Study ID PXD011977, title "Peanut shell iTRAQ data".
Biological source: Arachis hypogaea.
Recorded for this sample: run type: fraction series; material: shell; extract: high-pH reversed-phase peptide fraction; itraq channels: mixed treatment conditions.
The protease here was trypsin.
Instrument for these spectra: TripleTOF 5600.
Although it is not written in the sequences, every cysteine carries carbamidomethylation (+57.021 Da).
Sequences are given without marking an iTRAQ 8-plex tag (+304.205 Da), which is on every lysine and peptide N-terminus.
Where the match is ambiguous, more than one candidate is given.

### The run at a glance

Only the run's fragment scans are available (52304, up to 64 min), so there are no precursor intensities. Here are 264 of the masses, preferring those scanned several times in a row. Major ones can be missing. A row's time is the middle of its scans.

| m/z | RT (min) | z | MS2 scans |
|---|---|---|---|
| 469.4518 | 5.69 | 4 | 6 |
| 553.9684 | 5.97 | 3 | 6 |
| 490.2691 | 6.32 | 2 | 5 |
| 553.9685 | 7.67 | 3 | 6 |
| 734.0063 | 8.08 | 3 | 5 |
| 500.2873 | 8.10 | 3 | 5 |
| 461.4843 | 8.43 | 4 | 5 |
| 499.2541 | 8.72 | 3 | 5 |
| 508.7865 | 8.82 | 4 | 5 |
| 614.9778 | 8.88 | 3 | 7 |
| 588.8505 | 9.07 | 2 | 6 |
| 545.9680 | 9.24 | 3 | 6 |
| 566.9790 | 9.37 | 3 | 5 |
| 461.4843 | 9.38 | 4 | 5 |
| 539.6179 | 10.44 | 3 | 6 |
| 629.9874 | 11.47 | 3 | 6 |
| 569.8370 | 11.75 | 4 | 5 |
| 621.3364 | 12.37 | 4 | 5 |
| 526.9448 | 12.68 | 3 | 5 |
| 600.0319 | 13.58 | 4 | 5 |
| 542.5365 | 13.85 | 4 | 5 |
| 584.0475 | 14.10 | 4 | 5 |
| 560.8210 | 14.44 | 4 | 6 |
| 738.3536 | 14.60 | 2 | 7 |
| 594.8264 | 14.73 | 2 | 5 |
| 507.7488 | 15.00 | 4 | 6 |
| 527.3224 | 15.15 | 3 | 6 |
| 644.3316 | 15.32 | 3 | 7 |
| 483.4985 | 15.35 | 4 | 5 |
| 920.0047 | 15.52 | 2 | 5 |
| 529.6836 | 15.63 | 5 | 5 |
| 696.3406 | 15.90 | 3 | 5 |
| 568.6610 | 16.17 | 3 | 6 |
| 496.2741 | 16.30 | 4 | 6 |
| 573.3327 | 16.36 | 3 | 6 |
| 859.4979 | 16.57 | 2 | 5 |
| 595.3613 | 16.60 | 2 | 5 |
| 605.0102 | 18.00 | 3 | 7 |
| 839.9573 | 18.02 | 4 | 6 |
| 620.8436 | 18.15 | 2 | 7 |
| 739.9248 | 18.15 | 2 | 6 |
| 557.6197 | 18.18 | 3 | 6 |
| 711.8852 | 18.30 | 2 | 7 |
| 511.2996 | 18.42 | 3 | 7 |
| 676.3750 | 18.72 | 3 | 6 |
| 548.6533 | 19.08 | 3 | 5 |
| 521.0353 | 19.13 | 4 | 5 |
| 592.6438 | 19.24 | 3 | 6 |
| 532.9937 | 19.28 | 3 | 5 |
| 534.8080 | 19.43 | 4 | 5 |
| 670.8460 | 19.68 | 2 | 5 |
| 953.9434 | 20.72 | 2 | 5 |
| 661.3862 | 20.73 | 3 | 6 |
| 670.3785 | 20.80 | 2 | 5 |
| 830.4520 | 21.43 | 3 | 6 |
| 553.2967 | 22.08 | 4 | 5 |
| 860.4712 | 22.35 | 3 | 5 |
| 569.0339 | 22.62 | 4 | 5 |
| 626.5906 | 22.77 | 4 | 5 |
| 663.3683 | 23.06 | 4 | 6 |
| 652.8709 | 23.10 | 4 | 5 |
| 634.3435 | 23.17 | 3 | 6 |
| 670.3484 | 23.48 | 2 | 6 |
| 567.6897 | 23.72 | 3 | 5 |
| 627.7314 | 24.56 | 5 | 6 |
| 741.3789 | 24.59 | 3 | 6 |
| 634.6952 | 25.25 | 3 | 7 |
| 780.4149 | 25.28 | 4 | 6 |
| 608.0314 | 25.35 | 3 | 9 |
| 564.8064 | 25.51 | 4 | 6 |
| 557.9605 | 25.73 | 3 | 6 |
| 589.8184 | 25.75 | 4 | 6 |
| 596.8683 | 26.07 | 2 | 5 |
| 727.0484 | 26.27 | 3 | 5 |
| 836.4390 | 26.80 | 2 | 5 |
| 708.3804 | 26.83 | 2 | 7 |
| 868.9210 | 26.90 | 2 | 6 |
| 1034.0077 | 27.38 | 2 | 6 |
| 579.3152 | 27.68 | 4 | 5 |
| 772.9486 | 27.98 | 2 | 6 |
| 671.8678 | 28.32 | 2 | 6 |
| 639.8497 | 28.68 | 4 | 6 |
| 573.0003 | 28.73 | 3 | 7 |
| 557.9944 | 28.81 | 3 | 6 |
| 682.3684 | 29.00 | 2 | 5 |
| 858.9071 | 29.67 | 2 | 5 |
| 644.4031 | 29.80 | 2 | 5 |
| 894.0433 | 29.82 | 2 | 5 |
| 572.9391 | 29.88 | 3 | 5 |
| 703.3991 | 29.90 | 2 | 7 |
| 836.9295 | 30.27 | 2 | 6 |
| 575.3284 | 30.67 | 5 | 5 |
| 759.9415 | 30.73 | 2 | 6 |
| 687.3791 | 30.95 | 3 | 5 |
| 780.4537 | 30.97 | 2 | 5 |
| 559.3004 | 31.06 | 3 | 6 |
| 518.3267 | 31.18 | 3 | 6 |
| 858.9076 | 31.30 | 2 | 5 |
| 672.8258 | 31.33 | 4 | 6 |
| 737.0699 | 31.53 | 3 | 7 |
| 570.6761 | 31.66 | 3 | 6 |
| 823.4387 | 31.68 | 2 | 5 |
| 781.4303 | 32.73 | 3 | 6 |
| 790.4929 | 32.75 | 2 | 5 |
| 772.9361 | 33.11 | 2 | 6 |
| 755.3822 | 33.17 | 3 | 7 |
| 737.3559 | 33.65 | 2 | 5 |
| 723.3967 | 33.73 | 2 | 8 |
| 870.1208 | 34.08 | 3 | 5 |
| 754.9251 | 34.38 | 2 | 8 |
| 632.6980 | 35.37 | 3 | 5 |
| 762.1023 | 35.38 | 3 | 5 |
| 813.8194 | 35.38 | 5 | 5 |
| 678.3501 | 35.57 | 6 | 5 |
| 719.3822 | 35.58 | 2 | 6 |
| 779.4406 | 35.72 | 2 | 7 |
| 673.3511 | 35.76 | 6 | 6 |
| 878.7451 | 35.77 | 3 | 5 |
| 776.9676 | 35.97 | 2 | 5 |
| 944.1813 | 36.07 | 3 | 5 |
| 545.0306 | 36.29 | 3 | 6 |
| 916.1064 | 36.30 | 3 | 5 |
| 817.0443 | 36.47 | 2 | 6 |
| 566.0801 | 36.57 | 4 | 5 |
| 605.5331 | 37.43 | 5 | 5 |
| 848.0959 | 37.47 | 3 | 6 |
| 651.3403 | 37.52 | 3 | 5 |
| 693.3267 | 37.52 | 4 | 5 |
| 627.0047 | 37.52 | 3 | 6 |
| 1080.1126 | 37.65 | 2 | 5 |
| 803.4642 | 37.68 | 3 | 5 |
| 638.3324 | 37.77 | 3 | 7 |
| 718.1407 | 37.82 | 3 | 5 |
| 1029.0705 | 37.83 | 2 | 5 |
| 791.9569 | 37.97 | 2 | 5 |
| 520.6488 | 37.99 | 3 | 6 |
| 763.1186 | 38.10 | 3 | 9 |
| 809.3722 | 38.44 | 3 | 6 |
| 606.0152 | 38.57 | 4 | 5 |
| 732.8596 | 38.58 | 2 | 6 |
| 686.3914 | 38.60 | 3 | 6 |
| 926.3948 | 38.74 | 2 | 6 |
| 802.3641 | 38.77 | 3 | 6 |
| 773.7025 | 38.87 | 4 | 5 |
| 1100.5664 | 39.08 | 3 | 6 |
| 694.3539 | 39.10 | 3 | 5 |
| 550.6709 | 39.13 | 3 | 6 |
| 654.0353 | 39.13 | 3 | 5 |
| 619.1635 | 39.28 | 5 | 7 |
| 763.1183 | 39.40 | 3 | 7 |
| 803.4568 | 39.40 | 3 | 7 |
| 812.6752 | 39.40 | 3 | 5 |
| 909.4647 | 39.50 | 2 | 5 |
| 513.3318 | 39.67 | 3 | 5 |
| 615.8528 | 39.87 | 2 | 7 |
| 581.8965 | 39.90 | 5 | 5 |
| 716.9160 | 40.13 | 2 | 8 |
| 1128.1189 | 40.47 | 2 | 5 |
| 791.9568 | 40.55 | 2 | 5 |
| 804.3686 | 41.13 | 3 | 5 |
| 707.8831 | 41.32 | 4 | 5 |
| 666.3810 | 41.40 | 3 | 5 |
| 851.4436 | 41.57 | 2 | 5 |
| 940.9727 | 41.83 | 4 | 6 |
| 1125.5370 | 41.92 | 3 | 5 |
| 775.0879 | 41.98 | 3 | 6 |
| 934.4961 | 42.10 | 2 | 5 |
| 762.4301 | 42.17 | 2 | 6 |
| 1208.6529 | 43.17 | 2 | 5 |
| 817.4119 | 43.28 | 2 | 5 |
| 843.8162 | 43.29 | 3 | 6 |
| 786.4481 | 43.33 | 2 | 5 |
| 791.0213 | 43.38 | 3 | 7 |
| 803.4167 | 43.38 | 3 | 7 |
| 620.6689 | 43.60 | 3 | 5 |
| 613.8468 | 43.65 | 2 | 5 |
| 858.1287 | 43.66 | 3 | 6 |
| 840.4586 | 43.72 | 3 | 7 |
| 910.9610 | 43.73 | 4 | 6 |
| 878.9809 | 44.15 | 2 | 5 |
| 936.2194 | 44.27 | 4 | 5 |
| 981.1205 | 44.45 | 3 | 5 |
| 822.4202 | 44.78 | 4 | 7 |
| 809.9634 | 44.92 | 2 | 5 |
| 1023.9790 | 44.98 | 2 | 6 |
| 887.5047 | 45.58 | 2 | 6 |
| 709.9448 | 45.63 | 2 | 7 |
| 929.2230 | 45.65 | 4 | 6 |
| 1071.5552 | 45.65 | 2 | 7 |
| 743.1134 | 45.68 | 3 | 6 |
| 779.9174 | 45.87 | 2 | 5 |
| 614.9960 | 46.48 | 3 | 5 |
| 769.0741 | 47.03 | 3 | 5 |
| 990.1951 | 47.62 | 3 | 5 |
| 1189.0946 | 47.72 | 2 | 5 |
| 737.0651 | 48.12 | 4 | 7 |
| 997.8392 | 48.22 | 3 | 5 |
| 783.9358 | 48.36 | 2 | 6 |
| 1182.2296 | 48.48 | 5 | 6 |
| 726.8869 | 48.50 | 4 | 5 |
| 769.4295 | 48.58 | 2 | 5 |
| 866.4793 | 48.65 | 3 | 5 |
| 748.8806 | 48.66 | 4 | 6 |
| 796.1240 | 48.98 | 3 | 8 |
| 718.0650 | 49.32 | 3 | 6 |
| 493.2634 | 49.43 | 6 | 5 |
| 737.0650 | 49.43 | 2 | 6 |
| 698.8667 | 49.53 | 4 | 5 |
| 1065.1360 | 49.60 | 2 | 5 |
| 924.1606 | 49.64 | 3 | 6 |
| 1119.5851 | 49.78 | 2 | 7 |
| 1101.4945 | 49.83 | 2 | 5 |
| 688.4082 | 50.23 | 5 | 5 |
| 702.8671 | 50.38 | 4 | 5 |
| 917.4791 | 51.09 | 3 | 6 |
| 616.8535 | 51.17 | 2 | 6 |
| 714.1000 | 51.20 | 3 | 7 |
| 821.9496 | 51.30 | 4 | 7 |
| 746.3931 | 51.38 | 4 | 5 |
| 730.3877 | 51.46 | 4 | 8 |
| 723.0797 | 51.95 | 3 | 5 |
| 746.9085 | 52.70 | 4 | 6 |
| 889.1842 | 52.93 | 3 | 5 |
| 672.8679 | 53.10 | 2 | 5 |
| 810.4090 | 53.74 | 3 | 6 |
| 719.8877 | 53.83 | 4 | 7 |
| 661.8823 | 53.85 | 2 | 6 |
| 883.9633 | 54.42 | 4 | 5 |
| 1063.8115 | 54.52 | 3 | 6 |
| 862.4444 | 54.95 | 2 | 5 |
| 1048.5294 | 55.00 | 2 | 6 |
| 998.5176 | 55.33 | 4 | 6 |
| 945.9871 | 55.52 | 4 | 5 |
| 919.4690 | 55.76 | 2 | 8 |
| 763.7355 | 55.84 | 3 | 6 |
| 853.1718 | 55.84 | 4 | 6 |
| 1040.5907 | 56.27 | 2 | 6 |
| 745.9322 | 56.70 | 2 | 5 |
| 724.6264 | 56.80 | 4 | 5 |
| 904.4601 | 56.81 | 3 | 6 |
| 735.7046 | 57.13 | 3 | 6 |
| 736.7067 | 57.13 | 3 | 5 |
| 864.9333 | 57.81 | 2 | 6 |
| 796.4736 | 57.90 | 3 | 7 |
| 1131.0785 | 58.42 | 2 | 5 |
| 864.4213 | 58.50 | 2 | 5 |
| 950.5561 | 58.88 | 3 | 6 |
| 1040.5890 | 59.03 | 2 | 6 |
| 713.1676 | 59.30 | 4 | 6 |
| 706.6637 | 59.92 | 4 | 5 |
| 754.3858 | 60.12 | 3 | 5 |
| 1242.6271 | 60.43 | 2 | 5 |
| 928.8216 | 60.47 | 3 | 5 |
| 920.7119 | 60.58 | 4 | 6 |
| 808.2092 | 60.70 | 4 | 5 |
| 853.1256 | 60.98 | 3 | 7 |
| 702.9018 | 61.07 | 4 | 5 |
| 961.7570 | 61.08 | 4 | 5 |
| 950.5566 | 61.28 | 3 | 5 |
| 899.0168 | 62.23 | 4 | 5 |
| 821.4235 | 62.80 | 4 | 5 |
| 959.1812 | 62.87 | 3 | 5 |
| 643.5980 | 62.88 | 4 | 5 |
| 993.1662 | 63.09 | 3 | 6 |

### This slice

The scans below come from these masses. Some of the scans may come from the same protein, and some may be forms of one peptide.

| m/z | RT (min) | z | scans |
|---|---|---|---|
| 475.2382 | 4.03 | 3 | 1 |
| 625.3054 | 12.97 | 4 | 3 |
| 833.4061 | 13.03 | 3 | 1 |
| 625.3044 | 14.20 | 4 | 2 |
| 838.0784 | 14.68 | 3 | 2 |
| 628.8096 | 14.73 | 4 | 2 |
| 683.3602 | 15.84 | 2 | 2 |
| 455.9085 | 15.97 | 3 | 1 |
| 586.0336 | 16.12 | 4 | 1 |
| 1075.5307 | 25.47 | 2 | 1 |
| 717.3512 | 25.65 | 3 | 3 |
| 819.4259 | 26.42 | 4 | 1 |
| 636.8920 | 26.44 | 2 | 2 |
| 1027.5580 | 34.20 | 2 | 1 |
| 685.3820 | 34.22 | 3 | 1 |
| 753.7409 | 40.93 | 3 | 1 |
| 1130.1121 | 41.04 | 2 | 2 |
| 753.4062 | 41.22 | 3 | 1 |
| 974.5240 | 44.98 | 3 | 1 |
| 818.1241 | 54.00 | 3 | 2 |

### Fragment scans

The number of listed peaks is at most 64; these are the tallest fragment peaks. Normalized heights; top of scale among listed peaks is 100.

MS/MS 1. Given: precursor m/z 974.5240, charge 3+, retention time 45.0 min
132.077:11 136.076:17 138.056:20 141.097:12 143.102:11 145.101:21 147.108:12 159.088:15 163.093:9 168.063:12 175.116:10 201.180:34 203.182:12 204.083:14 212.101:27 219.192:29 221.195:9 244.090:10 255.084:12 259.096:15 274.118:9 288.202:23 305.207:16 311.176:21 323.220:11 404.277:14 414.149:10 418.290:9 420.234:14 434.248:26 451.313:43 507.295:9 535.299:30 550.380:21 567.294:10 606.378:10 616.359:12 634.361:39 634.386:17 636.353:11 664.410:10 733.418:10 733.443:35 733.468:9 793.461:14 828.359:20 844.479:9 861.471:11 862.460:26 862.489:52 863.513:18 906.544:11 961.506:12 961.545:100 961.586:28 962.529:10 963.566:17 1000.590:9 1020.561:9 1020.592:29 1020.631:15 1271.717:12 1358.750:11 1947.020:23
Ion assignments: Imm-W at 159.09; internal PN at 212.10; internal EN at 244.09; internal SW at 274.12; tag ion at 305.21; b1 at 434.25; y1 at 451.31; a2 at 507.30; b2 at 535.30; y2 at 550.38; a3 at 606.38; b3-H2O at 616.36; b3 at 634.36; y3 at 664.41; b4 at 733.44; y4 at 793.46; b5-H2O at 844.48; b5 at 862.49; y5 at 906.54; b6 at 961.55; y6 at 963.57; y7 at 1020.59; b9 at 1271.72; b10 at 1358.75
Likeliest peptide: ETVVEVPNVSWEDIGGLENVK
P(correct): 0.99
Protein: Cell division cycle protein 48 (Ahy_A08g039356, A0A445BWH0)

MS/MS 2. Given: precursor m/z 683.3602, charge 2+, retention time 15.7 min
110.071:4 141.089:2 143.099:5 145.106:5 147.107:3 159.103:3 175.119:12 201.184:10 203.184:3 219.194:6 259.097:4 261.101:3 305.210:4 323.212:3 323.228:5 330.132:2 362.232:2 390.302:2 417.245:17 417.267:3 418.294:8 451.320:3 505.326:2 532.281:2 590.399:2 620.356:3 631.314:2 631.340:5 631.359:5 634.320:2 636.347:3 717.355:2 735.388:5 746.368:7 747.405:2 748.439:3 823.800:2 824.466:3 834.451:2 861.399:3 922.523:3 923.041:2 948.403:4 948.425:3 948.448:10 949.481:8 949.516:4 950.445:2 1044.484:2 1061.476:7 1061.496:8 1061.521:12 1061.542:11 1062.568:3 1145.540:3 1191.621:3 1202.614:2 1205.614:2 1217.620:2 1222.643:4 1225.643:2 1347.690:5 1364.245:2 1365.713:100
Ion assignments: y1 at 175.12; tag ion at 305.21; internal DDV at 330.13; a1 at 390.30; y3 at 417.25; b1 at 418.29; b2 at 505.33; y4 at 532.28; b3 at 620.36; y5 at 631.34; b4 at 735.39; y6 at 746.37; b5 at 834.45; y7 at 861.40; y8 at 948.43; b6 at 949.48; b7 at 1062.57; b8 at 1191.62; parent at 1365.71
Likeliest peptide: LSDDVDLER
P(correct): 0.99
Protein: Cell division cycle protein 48 (Ahy_A08g039356, A0A445BWH0)

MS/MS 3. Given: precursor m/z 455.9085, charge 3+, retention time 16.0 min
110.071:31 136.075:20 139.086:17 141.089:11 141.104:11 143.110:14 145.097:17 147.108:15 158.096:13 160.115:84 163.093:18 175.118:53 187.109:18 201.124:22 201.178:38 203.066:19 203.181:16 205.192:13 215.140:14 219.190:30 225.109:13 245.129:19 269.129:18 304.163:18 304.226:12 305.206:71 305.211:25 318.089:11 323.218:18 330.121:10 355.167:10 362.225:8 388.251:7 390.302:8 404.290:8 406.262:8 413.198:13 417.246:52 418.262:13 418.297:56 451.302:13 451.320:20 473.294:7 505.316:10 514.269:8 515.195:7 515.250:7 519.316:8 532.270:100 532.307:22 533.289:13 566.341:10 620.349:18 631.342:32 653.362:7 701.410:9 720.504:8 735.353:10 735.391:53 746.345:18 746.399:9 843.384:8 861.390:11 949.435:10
The same neutral mass as scan 2, in a different charge state and at about the same time. The peaks in common include scan 2's b1, b3, b4, y1, y3, y4, y5 and y7.
Ion assignments: y1 at 175.12; y2 at 304.16; tag ion at 305.21; a1 at 390.30; y3 at 417.25; b1 at 418.30; y4-H2O at 514.27; y4-NH3 at 515.25; y4 at 532.27; b3 at 620.35; y5 at 631.34; b4 at 735.39; y7-H2O at 843.38; y7 at 861.39
Likeliest peptide: LSDDVDLER
P(correct): 0.99
Protein: Cell division cycle protein 48 (Ahy_A08g039356, A0A445BWH0)

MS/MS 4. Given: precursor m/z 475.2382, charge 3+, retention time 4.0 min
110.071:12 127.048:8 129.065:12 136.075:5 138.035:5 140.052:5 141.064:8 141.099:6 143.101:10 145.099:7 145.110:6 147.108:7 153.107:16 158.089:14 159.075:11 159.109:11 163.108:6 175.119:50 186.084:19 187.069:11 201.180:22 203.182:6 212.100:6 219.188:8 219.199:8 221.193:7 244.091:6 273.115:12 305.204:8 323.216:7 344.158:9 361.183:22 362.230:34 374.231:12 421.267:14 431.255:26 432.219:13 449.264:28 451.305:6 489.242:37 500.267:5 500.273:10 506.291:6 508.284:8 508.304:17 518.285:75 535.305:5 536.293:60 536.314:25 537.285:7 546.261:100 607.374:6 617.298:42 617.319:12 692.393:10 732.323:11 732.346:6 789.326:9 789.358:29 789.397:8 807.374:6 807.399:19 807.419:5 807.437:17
Ion assignments: internal AG at 129.07; internal DA-CO at 159.08; y1 at 175.12; internal DA at 187.07; internal GDA at 244.09; y2-NH3 at 273.12; y3-NH3 at 344.16; y3 at 361.18; b1 at 362.23; a2 at 421.27; b2-H2O at 431.26; y4 at 432.22; b2 at 449.26; y5 at 489.24; a3 at 508.30; b3-H2O at 518.29; b3 at 536.29; y6 at 546.26; y7 at 617.30; b5 at 692.39; y8 at 732.32; y9 at 789.36; b6-H2O at 789.40; b6 at 807.42
Likeliest peptide: GSSVGDAGGAADR
P(correct): 0.99
Protein: Cell division cycle protein 48 (Ahy_A08g039356, A0A445BWH0)

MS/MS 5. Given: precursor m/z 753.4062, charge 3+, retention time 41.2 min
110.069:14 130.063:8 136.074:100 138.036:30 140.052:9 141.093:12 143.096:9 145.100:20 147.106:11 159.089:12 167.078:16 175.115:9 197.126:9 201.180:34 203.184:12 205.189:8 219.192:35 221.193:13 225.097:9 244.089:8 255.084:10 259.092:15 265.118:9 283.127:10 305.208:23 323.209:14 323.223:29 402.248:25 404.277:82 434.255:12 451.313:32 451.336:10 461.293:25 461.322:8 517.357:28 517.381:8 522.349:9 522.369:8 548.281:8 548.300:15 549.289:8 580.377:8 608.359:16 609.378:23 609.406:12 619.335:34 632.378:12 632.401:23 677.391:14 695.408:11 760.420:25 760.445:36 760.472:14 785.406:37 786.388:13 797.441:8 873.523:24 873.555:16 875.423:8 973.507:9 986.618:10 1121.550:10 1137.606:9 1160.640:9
Ion assignments: tag ion at 305.21; b1 at 404.28; y1 at 451.31; b2 at 517.36; y2 at 522.35; y3 at 609.38; y5 at 797.44
Likeliest peptide: VLNQLLTEMDGMSAK
P(correct): 0.90
Protein: Cell division cycle protein 48 (Ahy_A08g039356, A0A445BWH0)

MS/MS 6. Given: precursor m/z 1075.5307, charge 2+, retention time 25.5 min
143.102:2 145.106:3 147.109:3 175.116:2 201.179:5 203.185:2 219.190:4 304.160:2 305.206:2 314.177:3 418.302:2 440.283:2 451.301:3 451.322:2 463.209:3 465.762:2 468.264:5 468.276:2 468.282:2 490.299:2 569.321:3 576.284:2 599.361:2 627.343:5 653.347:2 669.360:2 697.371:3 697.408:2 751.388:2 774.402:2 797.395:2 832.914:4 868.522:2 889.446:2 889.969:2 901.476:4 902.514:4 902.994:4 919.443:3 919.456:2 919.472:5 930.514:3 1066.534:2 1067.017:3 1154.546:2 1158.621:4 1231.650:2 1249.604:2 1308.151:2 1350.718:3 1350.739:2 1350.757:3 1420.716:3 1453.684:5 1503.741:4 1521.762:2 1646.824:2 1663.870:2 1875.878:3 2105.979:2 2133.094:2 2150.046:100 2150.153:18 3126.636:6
Ion assignments: y1 at 175.12; a1 at 440.28; y3 at 463.21; b1 at 468.28; b2 at 569.32; y4 at 576.28; b3 at 697.37; b5 at 901.48; y7 at 919.47; parent-H2O++ at 1066.53; parent-NH3++ at 1067.02; y11 at 1249.60; y13 at 1453.68; parent at 2150.05
Likeliest peptide: YTQGFSGADITEICQR
P(correct): 0.90
Protein: Cell division cycle protein 48 (Ahy_A08g039356, A0A445BWH0)

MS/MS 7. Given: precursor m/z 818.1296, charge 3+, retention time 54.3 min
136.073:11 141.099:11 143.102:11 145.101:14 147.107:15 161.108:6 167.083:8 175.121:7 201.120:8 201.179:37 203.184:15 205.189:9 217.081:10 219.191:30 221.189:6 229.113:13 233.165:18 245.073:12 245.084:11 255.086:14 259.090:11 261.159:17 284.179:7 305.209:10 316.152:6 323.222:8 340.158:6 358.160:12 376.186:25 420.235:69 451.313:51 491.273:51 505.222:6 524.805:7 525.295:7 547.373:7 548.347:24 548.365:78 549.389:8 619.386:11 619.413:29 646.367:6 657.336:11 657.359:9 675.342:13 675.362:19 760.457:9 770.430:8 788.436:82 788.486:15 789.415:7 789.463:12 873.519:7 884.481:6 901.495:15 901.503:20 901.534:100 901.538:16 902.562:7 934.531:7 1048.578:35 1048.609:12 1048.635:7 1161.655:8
Ion assignments: internal IF-CO at 233.17; internal IF at 261.16; tag ion at 305.21; internal IDS at 316.15; internal IDE at 358.16; internal FID at 376.19; b1 at 420.24; y1 at 451.31; b2 at 491.27; y2 at 548.37; y3 at 619.41; y9++ at 646.37; b4-H2O at 657.36; b4 at 675.36; b5-H2O at 770.43; b5 at 788.44; b6 at 901.53; b7 at 1048.61
Likeliest peptide: N(+0.98)APSIIFIDEIDSIAPK
P(correct): 0.99
Protein: Cell division cycle protein 48 (Ahy_A08g039356, A0A445BWH0)

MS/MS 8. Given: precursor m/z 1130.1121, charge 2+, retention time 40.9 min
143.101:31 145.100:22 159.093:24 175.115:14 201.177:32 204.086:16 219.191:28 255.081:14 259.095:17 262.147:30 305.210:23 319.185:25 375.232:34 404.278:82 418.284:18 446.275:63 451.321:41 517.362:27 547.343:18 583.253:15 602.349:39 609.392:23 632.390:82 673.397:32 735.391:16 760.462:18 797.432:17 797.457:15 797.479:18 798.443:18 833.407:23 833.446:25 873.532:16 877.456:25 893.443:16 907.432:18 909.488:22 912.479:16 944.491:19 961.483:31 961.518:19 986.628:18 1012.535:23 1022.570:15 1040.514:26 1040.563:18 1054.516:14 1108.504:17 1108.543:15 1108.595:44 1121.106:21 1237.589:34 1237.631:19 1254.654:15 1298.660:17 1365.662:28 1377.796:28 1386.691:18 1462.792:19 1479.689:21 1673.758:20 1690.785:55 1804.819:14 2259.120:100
Against scan 5, the neutral mass is about 1.01 Da heavier. The peaks in common include scan 5's b1, b2, y1, y3 and y5.
Ion assignments: b1 at 404.28; y1 at 451.32; b2 at 517.36; y3 at 609.39; b3 at 632.39; b4 at 760.46; y5 at 797.46; b5 at 873.53; y6 at 912.48; b6 at 986.63; parent-H2O++ at 1121.11; y10 at 1386.69; b10 at 1462.79
Likeliest peptide: VLN(+0.98)QLLTEMDGMSAK
P(correct): 0.99
Protein: Cell division cycle protein 48 (Ahy_A08g039356, A0A445BWH0)

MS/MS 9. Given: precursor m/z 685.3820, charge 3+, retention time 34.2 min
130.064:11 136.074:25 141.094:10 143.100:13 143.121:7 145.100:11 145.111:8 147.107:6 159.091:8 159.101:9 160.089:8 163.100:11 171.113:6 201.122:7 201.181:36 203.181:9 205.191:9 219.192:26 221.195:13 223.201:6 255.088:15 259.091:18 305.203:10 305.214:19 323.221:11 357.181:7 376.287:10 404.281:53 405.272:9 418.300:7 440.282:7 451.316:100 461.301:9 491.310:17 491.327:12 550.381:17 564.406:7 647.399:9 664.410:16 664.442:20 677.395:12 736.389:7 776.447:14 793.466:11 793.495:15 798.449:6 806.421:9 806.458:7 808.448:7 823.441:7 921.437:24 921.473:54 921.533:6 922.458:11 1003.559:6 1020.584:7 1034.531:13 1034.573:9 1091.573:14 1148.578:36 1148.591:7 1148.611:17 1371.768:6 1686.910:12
Relative to scan 1, the neutral mass is about 867.43 Da lighter. Recurring here: that scan's y1, y2, y4 and y7. Moved by the same mass: that scan's b9 to 404.28 (b1 here).
Ion assignments: Imm-W at 159.09; internal IG at 171.11; tag ion at 305.21; a1 at 376.29; b1 at 404.28; y1 at 451.32; b2 at 491.31; y2 at 550.38; y3-NH3 at 647.40; y3 at 664.44; b3 at 677.40; y4-NH3 at 776.45; y4 at 793.47; b4 at 806.42; b5 at 921.47; y7-NH3 at 1003.56; y7 at 1020.58; b6 at 1034.53; b7 at 1091.57; b8 at 1148.59
Likeliest peptide: VSWEDIGGLENVK
P(correct): 0.99
Protein: Cell division cycle protein 48 (Ahy_A08g039356, A0A445BWH0)

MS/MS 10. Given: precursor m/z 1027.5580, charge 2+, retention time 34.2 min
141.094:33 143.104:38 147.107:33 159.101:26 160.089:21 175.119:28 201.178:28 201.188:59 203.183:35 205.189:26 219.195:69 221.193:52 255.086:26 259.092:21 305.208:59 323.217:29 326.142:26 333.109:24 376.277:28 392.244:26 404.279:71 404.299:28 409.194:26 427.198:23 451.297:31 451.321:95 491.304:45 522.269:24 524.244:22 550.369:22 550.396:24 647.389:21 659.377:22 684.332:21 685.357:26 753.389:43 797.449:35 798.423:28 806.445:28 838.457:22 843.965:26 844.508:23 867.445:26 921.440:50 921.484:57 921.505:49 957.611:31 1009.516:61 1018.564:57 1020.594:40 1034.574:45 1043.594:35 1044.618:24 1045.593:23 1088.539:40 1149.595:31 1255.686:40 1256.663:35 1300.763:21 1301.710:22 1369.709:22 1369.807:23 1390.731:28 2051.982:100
The same neutral mass as scan 9, at another charge and at about the same time. Shared peaks include scan 9's b1, b2, b5, y1 and y7.
Ion assignments: b1 at 404.28; y1 at 451.32; b2 at 491.30; y2 at 550.40; b3-H2O at 659.38; b4 at 806.45; b5 at 921.48; parent-H2O++ at 1018.56; y7 at 1020.59; b10 at 1390.73
Likeliest peptide: VSWEDIGGLENVK
P(correct): 0.90
Protein: Cell division cycle protein 48 (Ahy_A08g039356, A0A445BWH0)

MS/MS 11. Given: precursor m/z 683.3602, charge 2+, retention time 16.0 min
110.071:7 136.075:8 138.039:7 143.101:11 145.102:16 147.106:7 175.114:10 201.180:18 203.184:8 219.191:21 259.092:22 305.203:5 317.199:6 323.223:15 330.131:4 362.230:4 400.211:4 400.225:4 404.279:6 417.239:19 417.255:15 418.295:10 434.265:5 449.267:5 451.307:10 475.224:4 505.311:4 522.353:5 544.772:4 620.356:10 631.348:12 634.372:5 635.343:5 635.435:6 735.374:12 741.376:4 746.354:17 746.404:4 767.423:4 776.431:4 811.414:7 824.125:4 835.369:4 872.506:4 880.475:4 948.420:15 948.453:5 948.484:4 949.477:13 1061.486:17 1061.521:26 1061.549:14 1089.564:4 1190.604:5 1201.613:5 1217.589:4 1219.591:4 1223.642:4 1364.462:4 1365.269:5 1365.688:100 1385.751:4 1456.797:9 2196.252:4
Same precursor as scan 2 and at about the same time. Shared peaks include scan 2's b1, b3, b4, b6, y3, y5, y6 and y8.
Ion assignments: y3-NH3 at 400.23; y3 at 417.24; b1 at 418.30; b3 at 620.36; y5 at 631.35; b4 at 735.37; y6 at 746.35; y8 at 948.42; b6 at 949.48
Likeliest peptide: LSDDVDLER
P(correct): 0.98
Protein: Cell division cycle protein 48 (Ahy_A08g039356, A0A445BWH0)

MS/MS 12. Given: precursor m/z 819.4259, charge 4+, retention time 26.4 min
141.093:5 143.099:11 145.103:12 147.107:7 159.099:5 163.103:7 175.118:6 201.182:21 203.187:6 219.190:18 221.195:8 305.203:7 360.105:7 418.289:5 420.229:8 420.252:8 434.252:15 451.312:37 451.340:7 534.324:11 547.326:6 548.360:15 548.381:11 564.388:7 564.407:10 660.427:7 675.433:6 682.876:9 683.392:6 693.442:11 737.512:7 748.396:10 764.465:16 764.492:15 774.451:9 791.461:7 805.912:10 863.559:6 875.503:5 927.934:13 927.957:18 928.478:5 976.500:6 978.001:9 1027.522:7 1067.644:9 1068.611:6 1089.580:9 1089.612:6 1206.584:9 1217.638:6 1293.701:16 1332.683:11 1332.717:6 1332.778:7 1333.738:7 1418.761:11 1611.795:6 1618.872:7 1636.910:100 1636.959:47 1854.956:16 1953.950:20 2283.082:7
Ion assignments: internal DED at 360.11; y1 at 451.31; b4++ at 534.32; y2 at 564.41; y3-H2O at 675.43; b7++ at 682.88; y3 at 693.44; b1 at 737.51; b8++ at 748.40; y4 at 764.49; b9++ at 805.91; y5 at 863.56; b11++ at 927.96; b4 at 1067.64; y7-H2O at 1089.61; b16++ at 1206.58; b6 at 1293.70; b12 at 1953.95; b15 at 2283.08
Likeliest peptide: KSENPEAMDEDVVDDEVAEIK
P(correct): 0.99
Protein: Cell division cycle protein 48 (Ahy_A08g039356, A0A445BWH0)

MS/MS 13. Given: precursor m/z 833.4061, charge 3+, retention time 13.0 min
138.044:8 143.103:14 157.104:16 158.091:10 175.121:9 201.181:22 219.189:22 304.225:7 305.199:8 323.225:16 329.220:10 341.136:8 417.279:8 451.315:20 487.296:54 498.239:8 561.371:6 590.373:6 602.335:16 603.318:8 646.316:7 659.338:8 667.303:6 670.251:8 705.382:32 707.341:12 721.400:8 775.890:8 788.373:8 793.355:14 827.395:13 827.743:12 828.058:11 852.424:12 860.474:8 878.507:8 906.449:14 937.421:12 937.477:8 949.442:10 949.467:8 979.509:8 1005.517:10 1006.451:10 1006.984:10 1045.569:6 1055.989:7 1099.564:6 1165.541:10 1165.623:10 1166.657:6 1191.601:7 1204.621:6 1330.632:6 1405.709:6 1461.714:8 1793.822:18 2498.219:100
Ion assignments: y1-NH3 at 158.09; y1 at 175.12; y5 at 487.30; y6 at 602.34; b3 at 705.38; parent-H2O+++ at 827.40; parent-NH3+++ at 827.74; y9 at 937.42; b5 at 949.44; b14++ at 1006.45; b15++ at 1055.99; y11 at 1165.54; y16 at 1793.82
Likeliest peptide: REDEN(+0.98)RLDEVGYDDVGGVR
P(correct): 0.40
Protein: a variant or close relative of Cell division cycle protein 48 (Ahy_A08g039356, A0A445BWH0), if the peptide is right

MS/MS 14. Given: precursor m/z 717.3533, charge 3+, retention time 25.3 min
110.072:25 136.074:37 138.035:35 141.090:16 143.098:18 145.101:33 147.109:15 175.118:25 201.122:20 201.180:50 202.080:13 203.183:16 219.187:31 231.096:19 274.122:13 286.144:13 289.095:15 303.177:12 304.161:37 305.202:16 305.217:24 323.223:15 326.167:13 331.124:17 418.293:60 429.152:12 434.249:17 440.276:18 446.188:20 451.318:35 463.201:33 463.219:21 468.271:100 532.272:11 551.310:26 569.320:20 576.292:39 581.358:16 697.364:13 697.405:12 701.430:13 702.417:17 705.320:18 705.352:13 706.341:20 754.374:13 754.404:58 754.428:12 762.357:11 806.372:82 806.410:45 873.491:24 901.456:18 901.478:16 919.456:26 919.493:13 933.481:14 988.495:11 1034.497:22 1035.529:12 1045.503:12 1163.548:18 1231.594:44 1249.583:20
Same neutral mass as scan 6, in a different charge state and at about the same time. Recurring here: scan 6's b1, b2, b5, y1, y3, y4, y7 and y11.
Ion assignments: Imm-Y at 136.07; y1 at 175.12; internal TE at 231.10; internal IC at 274.12; internal CQ at 289.10; y2 at 303.18; internal SGAD at 331.12; a1 at 440.28; y3-NH3 at 446.19; y3 at 463.20; b1 at 468.27; b2-H2O at 551.31; b2 at 569.32; y4 at 576.29; b4 at 754.40; y6 at 806.37; y7-H2O at 901.46; b5 at 901.48; y7 at 919.46; b6 at 988.50; y8 at 1034.50; b9 at 1231.59; y11 at 1249.58
Likeliest peptide: YTQGFSGADITEICQR
P(correct): 0.99
Protein: Cell division cycle protein 48 (Ahy_A08g039356, A0A445BWH0)

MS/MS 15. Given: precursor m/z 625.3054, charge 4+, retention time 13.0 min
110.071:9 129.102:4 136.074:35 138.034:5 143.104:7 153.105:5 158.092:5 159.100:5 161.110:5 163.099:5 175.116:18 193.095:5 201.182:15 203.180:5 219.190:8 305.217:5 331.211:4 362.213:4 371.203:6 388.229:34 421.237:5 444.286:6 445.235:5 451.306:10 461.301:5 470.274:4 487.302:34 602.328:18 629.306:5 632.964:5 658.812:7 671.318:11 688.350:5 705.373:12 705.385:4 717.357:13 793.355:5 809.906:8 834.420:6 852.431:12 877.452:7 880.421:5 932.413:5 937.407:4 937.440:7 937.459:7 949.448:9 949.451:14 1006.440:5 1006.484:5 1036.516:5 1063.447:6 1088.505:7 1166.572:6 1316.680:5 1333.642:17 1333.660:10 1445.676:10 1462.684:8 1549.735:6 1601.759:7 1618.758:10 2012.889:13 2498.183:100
Ion assignments: Imm-Y at 136.07; y1-NH3 at 158.09; y1 at 175.12; y3 at 331.21; y4-NH3 at 371.20; y4 at 388.23; b8+++ at 445.24; y5-NH3 at 470.27; y5 at 487.30; y6 at 602.33; b13+++ at 632.96; b8-NH3++ at 658.81; b14+++ at 671.32; b3-NH3 at 688.35; b3 at 705.39; y7 at 717.36; b11++ at 809.91; b4 at 834.42; y8 at 880.42; b5-NH3 at 932.41; y9 at 937.44; b5 at 949.45; y10 at 1036.52; b8 at 1333.66; b9-NH3 at 1445.68; b9 at 1462.68; y14 at 1549.74; b11-NH3 at 1601.76
Likeliest peptide: REDEN(+0.98)RLDEVGYDDVGGVR
P(correct): 0.95
Protein: a variant or close relative of Cell division cycle protein 48 (Ahy_A08g039356, A0A445BWH0)

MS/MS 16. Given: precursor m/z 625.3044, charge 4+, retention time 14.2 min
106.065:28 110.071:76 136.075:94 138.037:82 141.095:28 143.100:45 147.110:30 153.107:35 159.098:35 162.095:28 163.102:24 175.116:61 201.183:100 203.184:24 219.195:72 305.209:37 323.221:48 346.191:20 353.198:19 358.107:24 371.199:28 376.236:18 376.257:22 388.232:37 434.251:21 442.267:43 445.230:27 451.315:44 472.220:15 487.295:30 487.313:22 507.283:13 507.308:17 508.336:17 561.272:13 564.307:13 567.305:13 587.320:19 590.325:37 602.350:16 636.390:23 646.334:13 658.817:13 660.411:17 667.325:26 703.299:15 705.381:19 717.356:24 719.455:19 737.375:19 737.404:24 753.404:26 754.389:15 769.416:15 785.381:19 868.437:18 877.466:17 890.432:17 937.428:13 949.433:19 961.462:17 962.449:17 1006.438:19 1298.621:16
Ion assignments: Imm-Y at 136.08; y1 at 175.12; tag ion at 305.21; b3++ at 353.20; y4-NH3 at 371.20; y4 at 388.23; b8+++ at 445.23; y5 at 487.30; b8-NH3++ at 658.82; b8++ at 667.33; b3 at 705.38; y7 at 717.36; y9 at 937.43
Likeliest peptide: REDEN(+0.98)RLDEVGYDDVGGVR
P(correct): 0.45
Protein: a variant or close relative of Cell division cycle protein 48 (Ahy_A08g039356, A0A445BWH0), if the peptide is right

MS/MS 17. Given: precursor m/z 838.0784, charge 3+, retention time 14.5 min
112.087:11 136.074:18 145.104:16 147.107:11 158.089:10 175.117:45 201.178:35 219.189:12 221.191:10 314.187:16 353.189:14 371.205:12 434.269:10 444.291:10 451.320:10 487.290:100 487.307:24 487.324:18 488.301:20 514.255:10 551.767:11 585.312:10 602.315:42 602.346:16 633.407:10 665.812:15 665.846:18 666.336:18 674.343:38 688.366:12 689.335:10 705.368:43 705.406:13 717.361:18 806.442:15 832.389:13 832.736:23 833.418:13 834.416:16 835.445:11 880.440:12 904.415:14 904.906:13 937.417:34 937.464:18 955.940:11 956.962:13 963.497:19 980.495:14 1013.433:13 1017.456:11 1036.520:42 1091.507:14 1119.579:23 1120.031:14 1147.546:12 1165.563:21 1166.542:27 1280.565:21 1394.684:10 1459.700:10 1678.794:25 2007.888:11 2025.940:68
Ion assignments: Imm-R-NH3 at 112.09; Imm-Y at 136.07; y1-NH3 at 158.09; y1 at 175.12; y3-NH3 at 314.19; b3++ at 353.19; y4-NH3 at 371.21; y5 at 487.31; internal ERLD at 514.26; b6-NH3++ at 551.77; y6 at 602.32; b8++ at 674.34; b3-NH3 at 688.37; b3 at 705.37; y7 at 717.36; parent-NH3+++ at 832.39; b4 at 834.42; y16++ at 904.42; y9 at 937.42; b13++ at 955.94; y18-H2O++ at 1017.46; y10 at 1036.52; b16++ at 1091.51; b6 at 1119.58; b17++ at 1120.03; y11-H2O at 1147.55; y11 at 1165.56; y12 at 1280.57; b9-NH3 at 1459.70; y15 at 1678.79; b14-H2O at 2007.89; b14 at 2025.94
Likeliest peptide: REDEERLDEVGYDDVGGVR
P(correct): 0.99
Protein: Cell division cycle protein 48 (Ahy_A08g039356, A0A445BWH0)

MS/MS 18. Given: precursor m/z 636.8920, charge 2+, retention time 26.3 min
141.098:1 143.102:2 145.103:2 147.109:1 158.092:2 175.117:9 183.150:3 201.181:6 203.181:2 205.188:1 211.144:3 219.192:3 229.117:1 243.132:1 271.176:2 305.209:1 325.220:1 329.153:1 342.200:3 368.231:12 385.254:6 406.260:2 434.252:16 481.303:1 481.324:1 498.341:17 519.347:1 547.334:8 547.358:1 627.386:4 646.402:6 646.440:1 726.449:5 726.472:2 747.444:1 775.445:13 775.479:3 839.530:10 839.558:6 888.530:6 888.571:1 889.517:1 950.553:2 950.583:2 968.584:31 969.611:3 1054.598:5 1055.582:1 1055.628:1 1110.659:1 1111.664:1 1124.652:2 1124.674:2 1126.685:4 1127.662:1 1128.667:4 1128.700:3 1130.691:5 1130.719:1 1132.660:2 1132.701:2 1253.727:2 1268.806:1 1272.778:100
Ion assignments: y1-NH3 at 158.09; y1 at 175.12; y2-NH3 at 271.18; tag ion at 305.21; internal LVE at 342.20; y3-NH3 at 368.23; y3 at 385.25; a1 at 406.26; b1 at 434.25; y4-NH3 at 481.30; y4 at 498.34; a2 at 519.35; b2 at 547.33; y5 at 627.39; b3 at 646.40; y6 at 726.45; b4 at 775.45; y7 at 839.53; b5 at 888.53; parent at 1272.78
Likeliest peptide: ELVELPLR
P(correct): 0.99
Protein: Cell division cycle protein 48 (Ahy_A08g039356, A0A445BWH0)

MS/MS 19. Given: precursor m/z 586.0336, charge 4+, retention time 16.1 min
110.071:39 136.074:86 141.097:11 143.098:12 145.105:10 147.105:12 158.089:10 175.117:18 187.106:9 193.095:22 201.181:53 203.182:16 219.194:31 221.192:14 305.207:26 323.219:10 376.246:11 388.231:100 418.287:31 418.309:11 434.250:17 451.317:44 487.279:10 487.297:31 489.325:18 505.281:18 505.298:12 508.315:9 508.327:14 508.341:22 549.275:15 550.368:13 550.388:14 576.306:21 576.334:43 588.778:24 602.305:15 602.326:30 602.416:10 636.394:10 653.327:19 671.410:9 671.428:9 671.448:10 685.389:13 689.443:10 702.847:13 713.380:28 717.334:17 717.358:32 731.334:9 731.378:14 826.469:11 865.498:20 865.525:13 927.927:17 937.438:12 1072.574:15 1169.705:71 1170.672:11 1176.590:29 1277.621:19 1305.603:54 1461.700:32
Against scan 15, the neutral mass is about 157.09 Da lighter. Recurring here: scan 15's y1, y4, y5, y6, y7 and y9. Moved by the same mass: that scan's b8 to 1176.59 (b7 here), b9 to 1305.60 (b8 here).
Ion assignments: Imm-Y at 136.07; y1 at 175.12; y4 at 388.23; b1 at 434.25; y5 at 487.30; b2 at 549.28; y6 at 602.33; b8++ at 653.33; b9++ at 702.85; y7 at 717.36; b13++ at 927.93; y9 at 937.44; b7 at 1176.59; a8 at 1277.62; b8 at 1305.60; b10 at 1461.70
Likeliest peptide: EDENRLDEVGYDDVGGVR
P(correct): 0.99
Protein: a variant or close relative of Cell division cycle protein 48 (Ahy_A08g039356, A0A445BWH0)

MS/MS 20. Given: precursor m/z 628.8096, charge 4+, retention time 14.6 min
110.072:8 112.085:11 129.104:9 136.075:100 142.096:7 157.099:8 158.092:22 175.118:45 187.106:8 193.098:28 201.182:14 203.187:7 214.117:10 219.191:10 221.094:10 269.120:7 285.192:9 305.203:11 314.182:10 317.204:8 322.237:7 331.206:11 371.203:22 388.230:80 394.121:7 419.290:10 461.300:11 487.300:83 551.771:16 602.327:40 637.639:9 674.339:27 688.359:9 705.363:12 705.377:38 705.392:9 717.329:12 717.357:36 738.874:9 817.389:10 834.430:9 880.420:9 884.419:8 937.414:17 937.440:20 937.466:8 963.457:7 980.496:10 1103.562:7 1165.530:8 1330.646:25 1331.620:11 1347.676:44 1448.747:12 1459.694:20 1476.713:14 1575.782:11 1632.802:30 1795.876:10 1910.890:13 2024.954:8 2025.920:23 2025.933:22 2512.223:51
Same neutral mass as scan 17, at another charge and at about the same time. Shared peaks include scan 17's b3, b4, b8++, b14, y1, y5, y6 and y7.
Ion assignments: Imm-R-NH3 at 112.09; Imm-Y at 136.08; y1-NH3 at 158.09; y1 at 175.12; internal VGG at 214.12; y3-NH3 at 314.18; y3 at 331.21; y4-NH3 at 371.20; y4 at 388.23; internal YDD at 394.12; y5 at 487.30; b6-NH3++ at 551.77; y6 at 602.33; b13+++ at 637.64; b8++ at 674.34; b3-NH3 at 688.36; b3 at 705.38; y7 at 717.36; b9++ at 738.87; b4-NH3 at 817.39; b4 at 834.43; y8 at 880.42; y9 at 937.44; b5 at 963.46; y11 at 1165.53; b8-NH3 at 1330.65; b8 at 1347.68; b9-NH3 at 1459.69; b9 at 1476.71; b10 at 1575.78; b11 at 1632.80; b12 at 1795.88; b13 at 1910.89; b14 at 2025.93; parent at 2512.22
Likeliest peptide: REDEERLDEVGYDDVGGVR
P(correct): 0.99
Protein: Cell division cycle protein 48 (Ahy_A08g039356, A0A445BWH0)

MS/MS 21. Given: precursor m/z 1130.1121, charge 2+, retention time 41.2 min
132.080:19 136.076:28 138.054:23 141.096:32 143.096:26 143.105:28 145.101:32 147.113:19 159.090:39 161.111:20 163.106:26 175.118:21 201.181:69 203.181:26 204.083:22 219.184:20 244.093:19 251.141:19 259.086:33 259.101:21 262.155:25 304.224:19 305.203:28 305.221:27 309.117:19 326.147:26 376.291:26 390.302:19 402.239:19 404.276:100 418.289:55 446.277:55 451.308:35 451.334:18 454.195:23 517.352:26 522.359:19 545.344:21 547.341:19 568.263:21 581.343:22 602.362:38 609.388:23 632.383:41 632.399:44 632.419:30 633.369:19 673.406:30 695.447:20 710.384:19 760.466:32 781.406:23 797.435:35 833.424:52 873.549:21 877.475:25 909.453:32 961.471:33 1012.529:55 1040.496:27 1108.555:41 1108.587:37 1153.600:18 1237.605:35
Ion assignments: a1 at 376.29; b1 at 404.28; y2 at 522.36; y3 at 609.39; b3 at 632.40; y5 at 797.44; b5 at 873.55
Likeliest peptide: VLN(+0.98)QLLTEMDGMSAK
P(correct): 0.25
Protein: Cell division cycle protein 48 (Ahy_A08g039356, A0A445BWH0), if the peptide is right

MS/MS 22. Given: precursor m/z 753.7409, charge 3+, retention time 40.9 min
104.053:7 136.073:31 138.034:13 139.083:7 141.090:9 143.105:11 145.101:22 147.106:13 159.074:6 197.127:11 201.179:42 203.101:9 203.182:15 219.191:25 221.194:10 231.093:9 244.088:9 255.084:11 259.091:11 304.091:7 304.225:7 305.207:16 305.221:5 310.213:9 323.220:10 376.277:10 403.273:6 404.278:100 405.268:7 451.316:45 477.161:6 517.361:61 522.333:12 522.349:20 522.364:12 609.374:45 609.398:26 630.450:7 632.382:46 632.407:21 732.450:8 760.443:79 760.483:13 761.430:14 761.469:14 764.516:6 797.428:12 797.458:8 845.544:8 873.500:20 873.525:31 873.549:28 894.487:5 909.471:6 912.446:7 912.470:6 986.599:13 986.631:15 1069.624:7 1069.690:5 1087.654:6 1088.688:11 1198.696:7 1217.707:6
Same neutral mass as scan 8, in a different charge state and at about the same time. Recurring here: that scan's b2, b3, b5, b6, y1, y3, y5 and y6.
Ion assignments: Imm-M at 104.05; internal SA at 159.07; internal MDG at 304.09; a1 at 376.28; b1 at 404.28; y1 at 451.32; internal TEMD at 477.16; b2 at 517.36; y2 at 522.35; y3 at 609.40; b3 at 632.38; a4 at 732.45; b4 at 760.44; y5 at 797.46; b5 at 873.53; y6 at 912.47; b6 at 986.63; b7 at 1087.65; b8-H2O at 1198.70
Likeliest peptide: VLN(+0.98)QLLTEMDGMSAK
P(correct): 0.98
Protein: Cell division cycle protein 48 (Ahy_A08g039356, A0A445BWH0)

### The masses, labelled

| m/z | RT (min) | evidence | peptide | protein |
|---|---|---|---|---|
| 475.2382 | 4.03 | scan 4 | GSSVGDAGGAADR | Cell division cycle protein 48 (A0A445BWH0) |
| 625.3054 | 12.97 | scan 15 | REDEN(+0.98)RLDEVGYDDVGGVR | a variant or close relative of Cell division cycle protein 48 (A0A445BWH0) |
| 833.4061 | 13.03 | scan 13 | REDEN(+0.98)RLDEVGYDDVGGVR (only a guess) | a variant or close relative of Cell division cycle protein 48 (A0A445BWH0), if the peptide is right |
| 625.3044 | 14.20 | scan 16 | REDEN(+0.98)RLDEVGYDDVGGVR (only a guess) | a variant or close relative of Cell division cycle protein 48 (A0A445BWH0), if the peptide is right |
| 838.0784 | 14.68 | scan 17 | REDEERLDEVGYDDVGGVR | Cell division cycle protein 48 (A0A445BWH0) |
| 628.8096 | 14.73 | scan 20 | REDEERLDEVGYDDVGGVR | Cell division cycle protein 48 (A0A445BWH0) |
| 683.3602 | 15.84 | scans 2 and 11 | LSDDVDLER | Cell division cycle protein 48 (A0A445BWH0) |
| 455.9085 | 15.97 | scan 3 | LSDDVDLER | Cell division cycle protein 48 (A0A445BWH0) |
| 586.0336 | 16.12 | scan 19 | EDENRLDEVGYDDVGGVR | a variant or close relative of Cell division cycle protein 48 (A0A445BWH0) |
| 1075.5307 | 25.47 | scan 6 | YTQGFSGADITEICQR | Cell division cycle protein 48 (A0A445BWH0) |
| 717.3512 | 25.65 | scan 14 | YTQGFSGADITEICQR | Cell division cycle protein 48 (A0A445BWH0) |
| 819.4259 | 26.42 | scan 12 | KSENPEAMDEDVVDDEVAEIK | Cell division cycle protein 48 (A0A445BWH0) |
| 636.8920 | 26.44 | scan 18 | ELVELPLR | Cell division cycle protein 48 (A0A445BWH0) |
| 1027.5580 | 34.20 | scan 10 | VSWEDIGGLENVK | Cell division cycle protein 48 (A0A445BWH0) |
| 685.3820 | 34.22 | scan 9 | VSWEDIGGLENVK | Cell division cycle protein 48 (A0A445BWH0) |
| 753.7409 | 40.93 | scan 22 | VLN(+0.98)QLLTEMDGMSAK | Cell division cycle protein 48 (A0A445BWH0) |
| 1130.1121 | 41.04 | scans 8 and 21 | VLN(+0.98)QLLTEMDGMSAK | Cell division cycle protein 48 (A0A445BWH0) |
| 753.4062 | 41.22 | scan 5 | VLNQLLTEMDGMSAK | Cell division cycle protein 48 (A0A445BWH0) |
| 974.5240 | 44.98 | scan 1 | ETVVEVPNVSWEDIGGLENVK | Cell division cycle protein 48 (A0A445BWH0) |
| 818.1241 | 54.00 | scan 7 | N(+0.98)APSIIFIDEIDSIAPK | Cell division cycle protein 48 (A0A445BWH0) |

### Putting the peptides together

- Scans 1, 2, 3, 4, 5, 6, 7, 8, 9, 10, 11, 12, 14, 15, 17, 18, 19, 20 and 22: 12 peptides of Cell division cycle protein 48 (Ahy_A08g039356, A0A445BWH0) or of its close relatives. Scans 13, 16 and 21 may belong here too.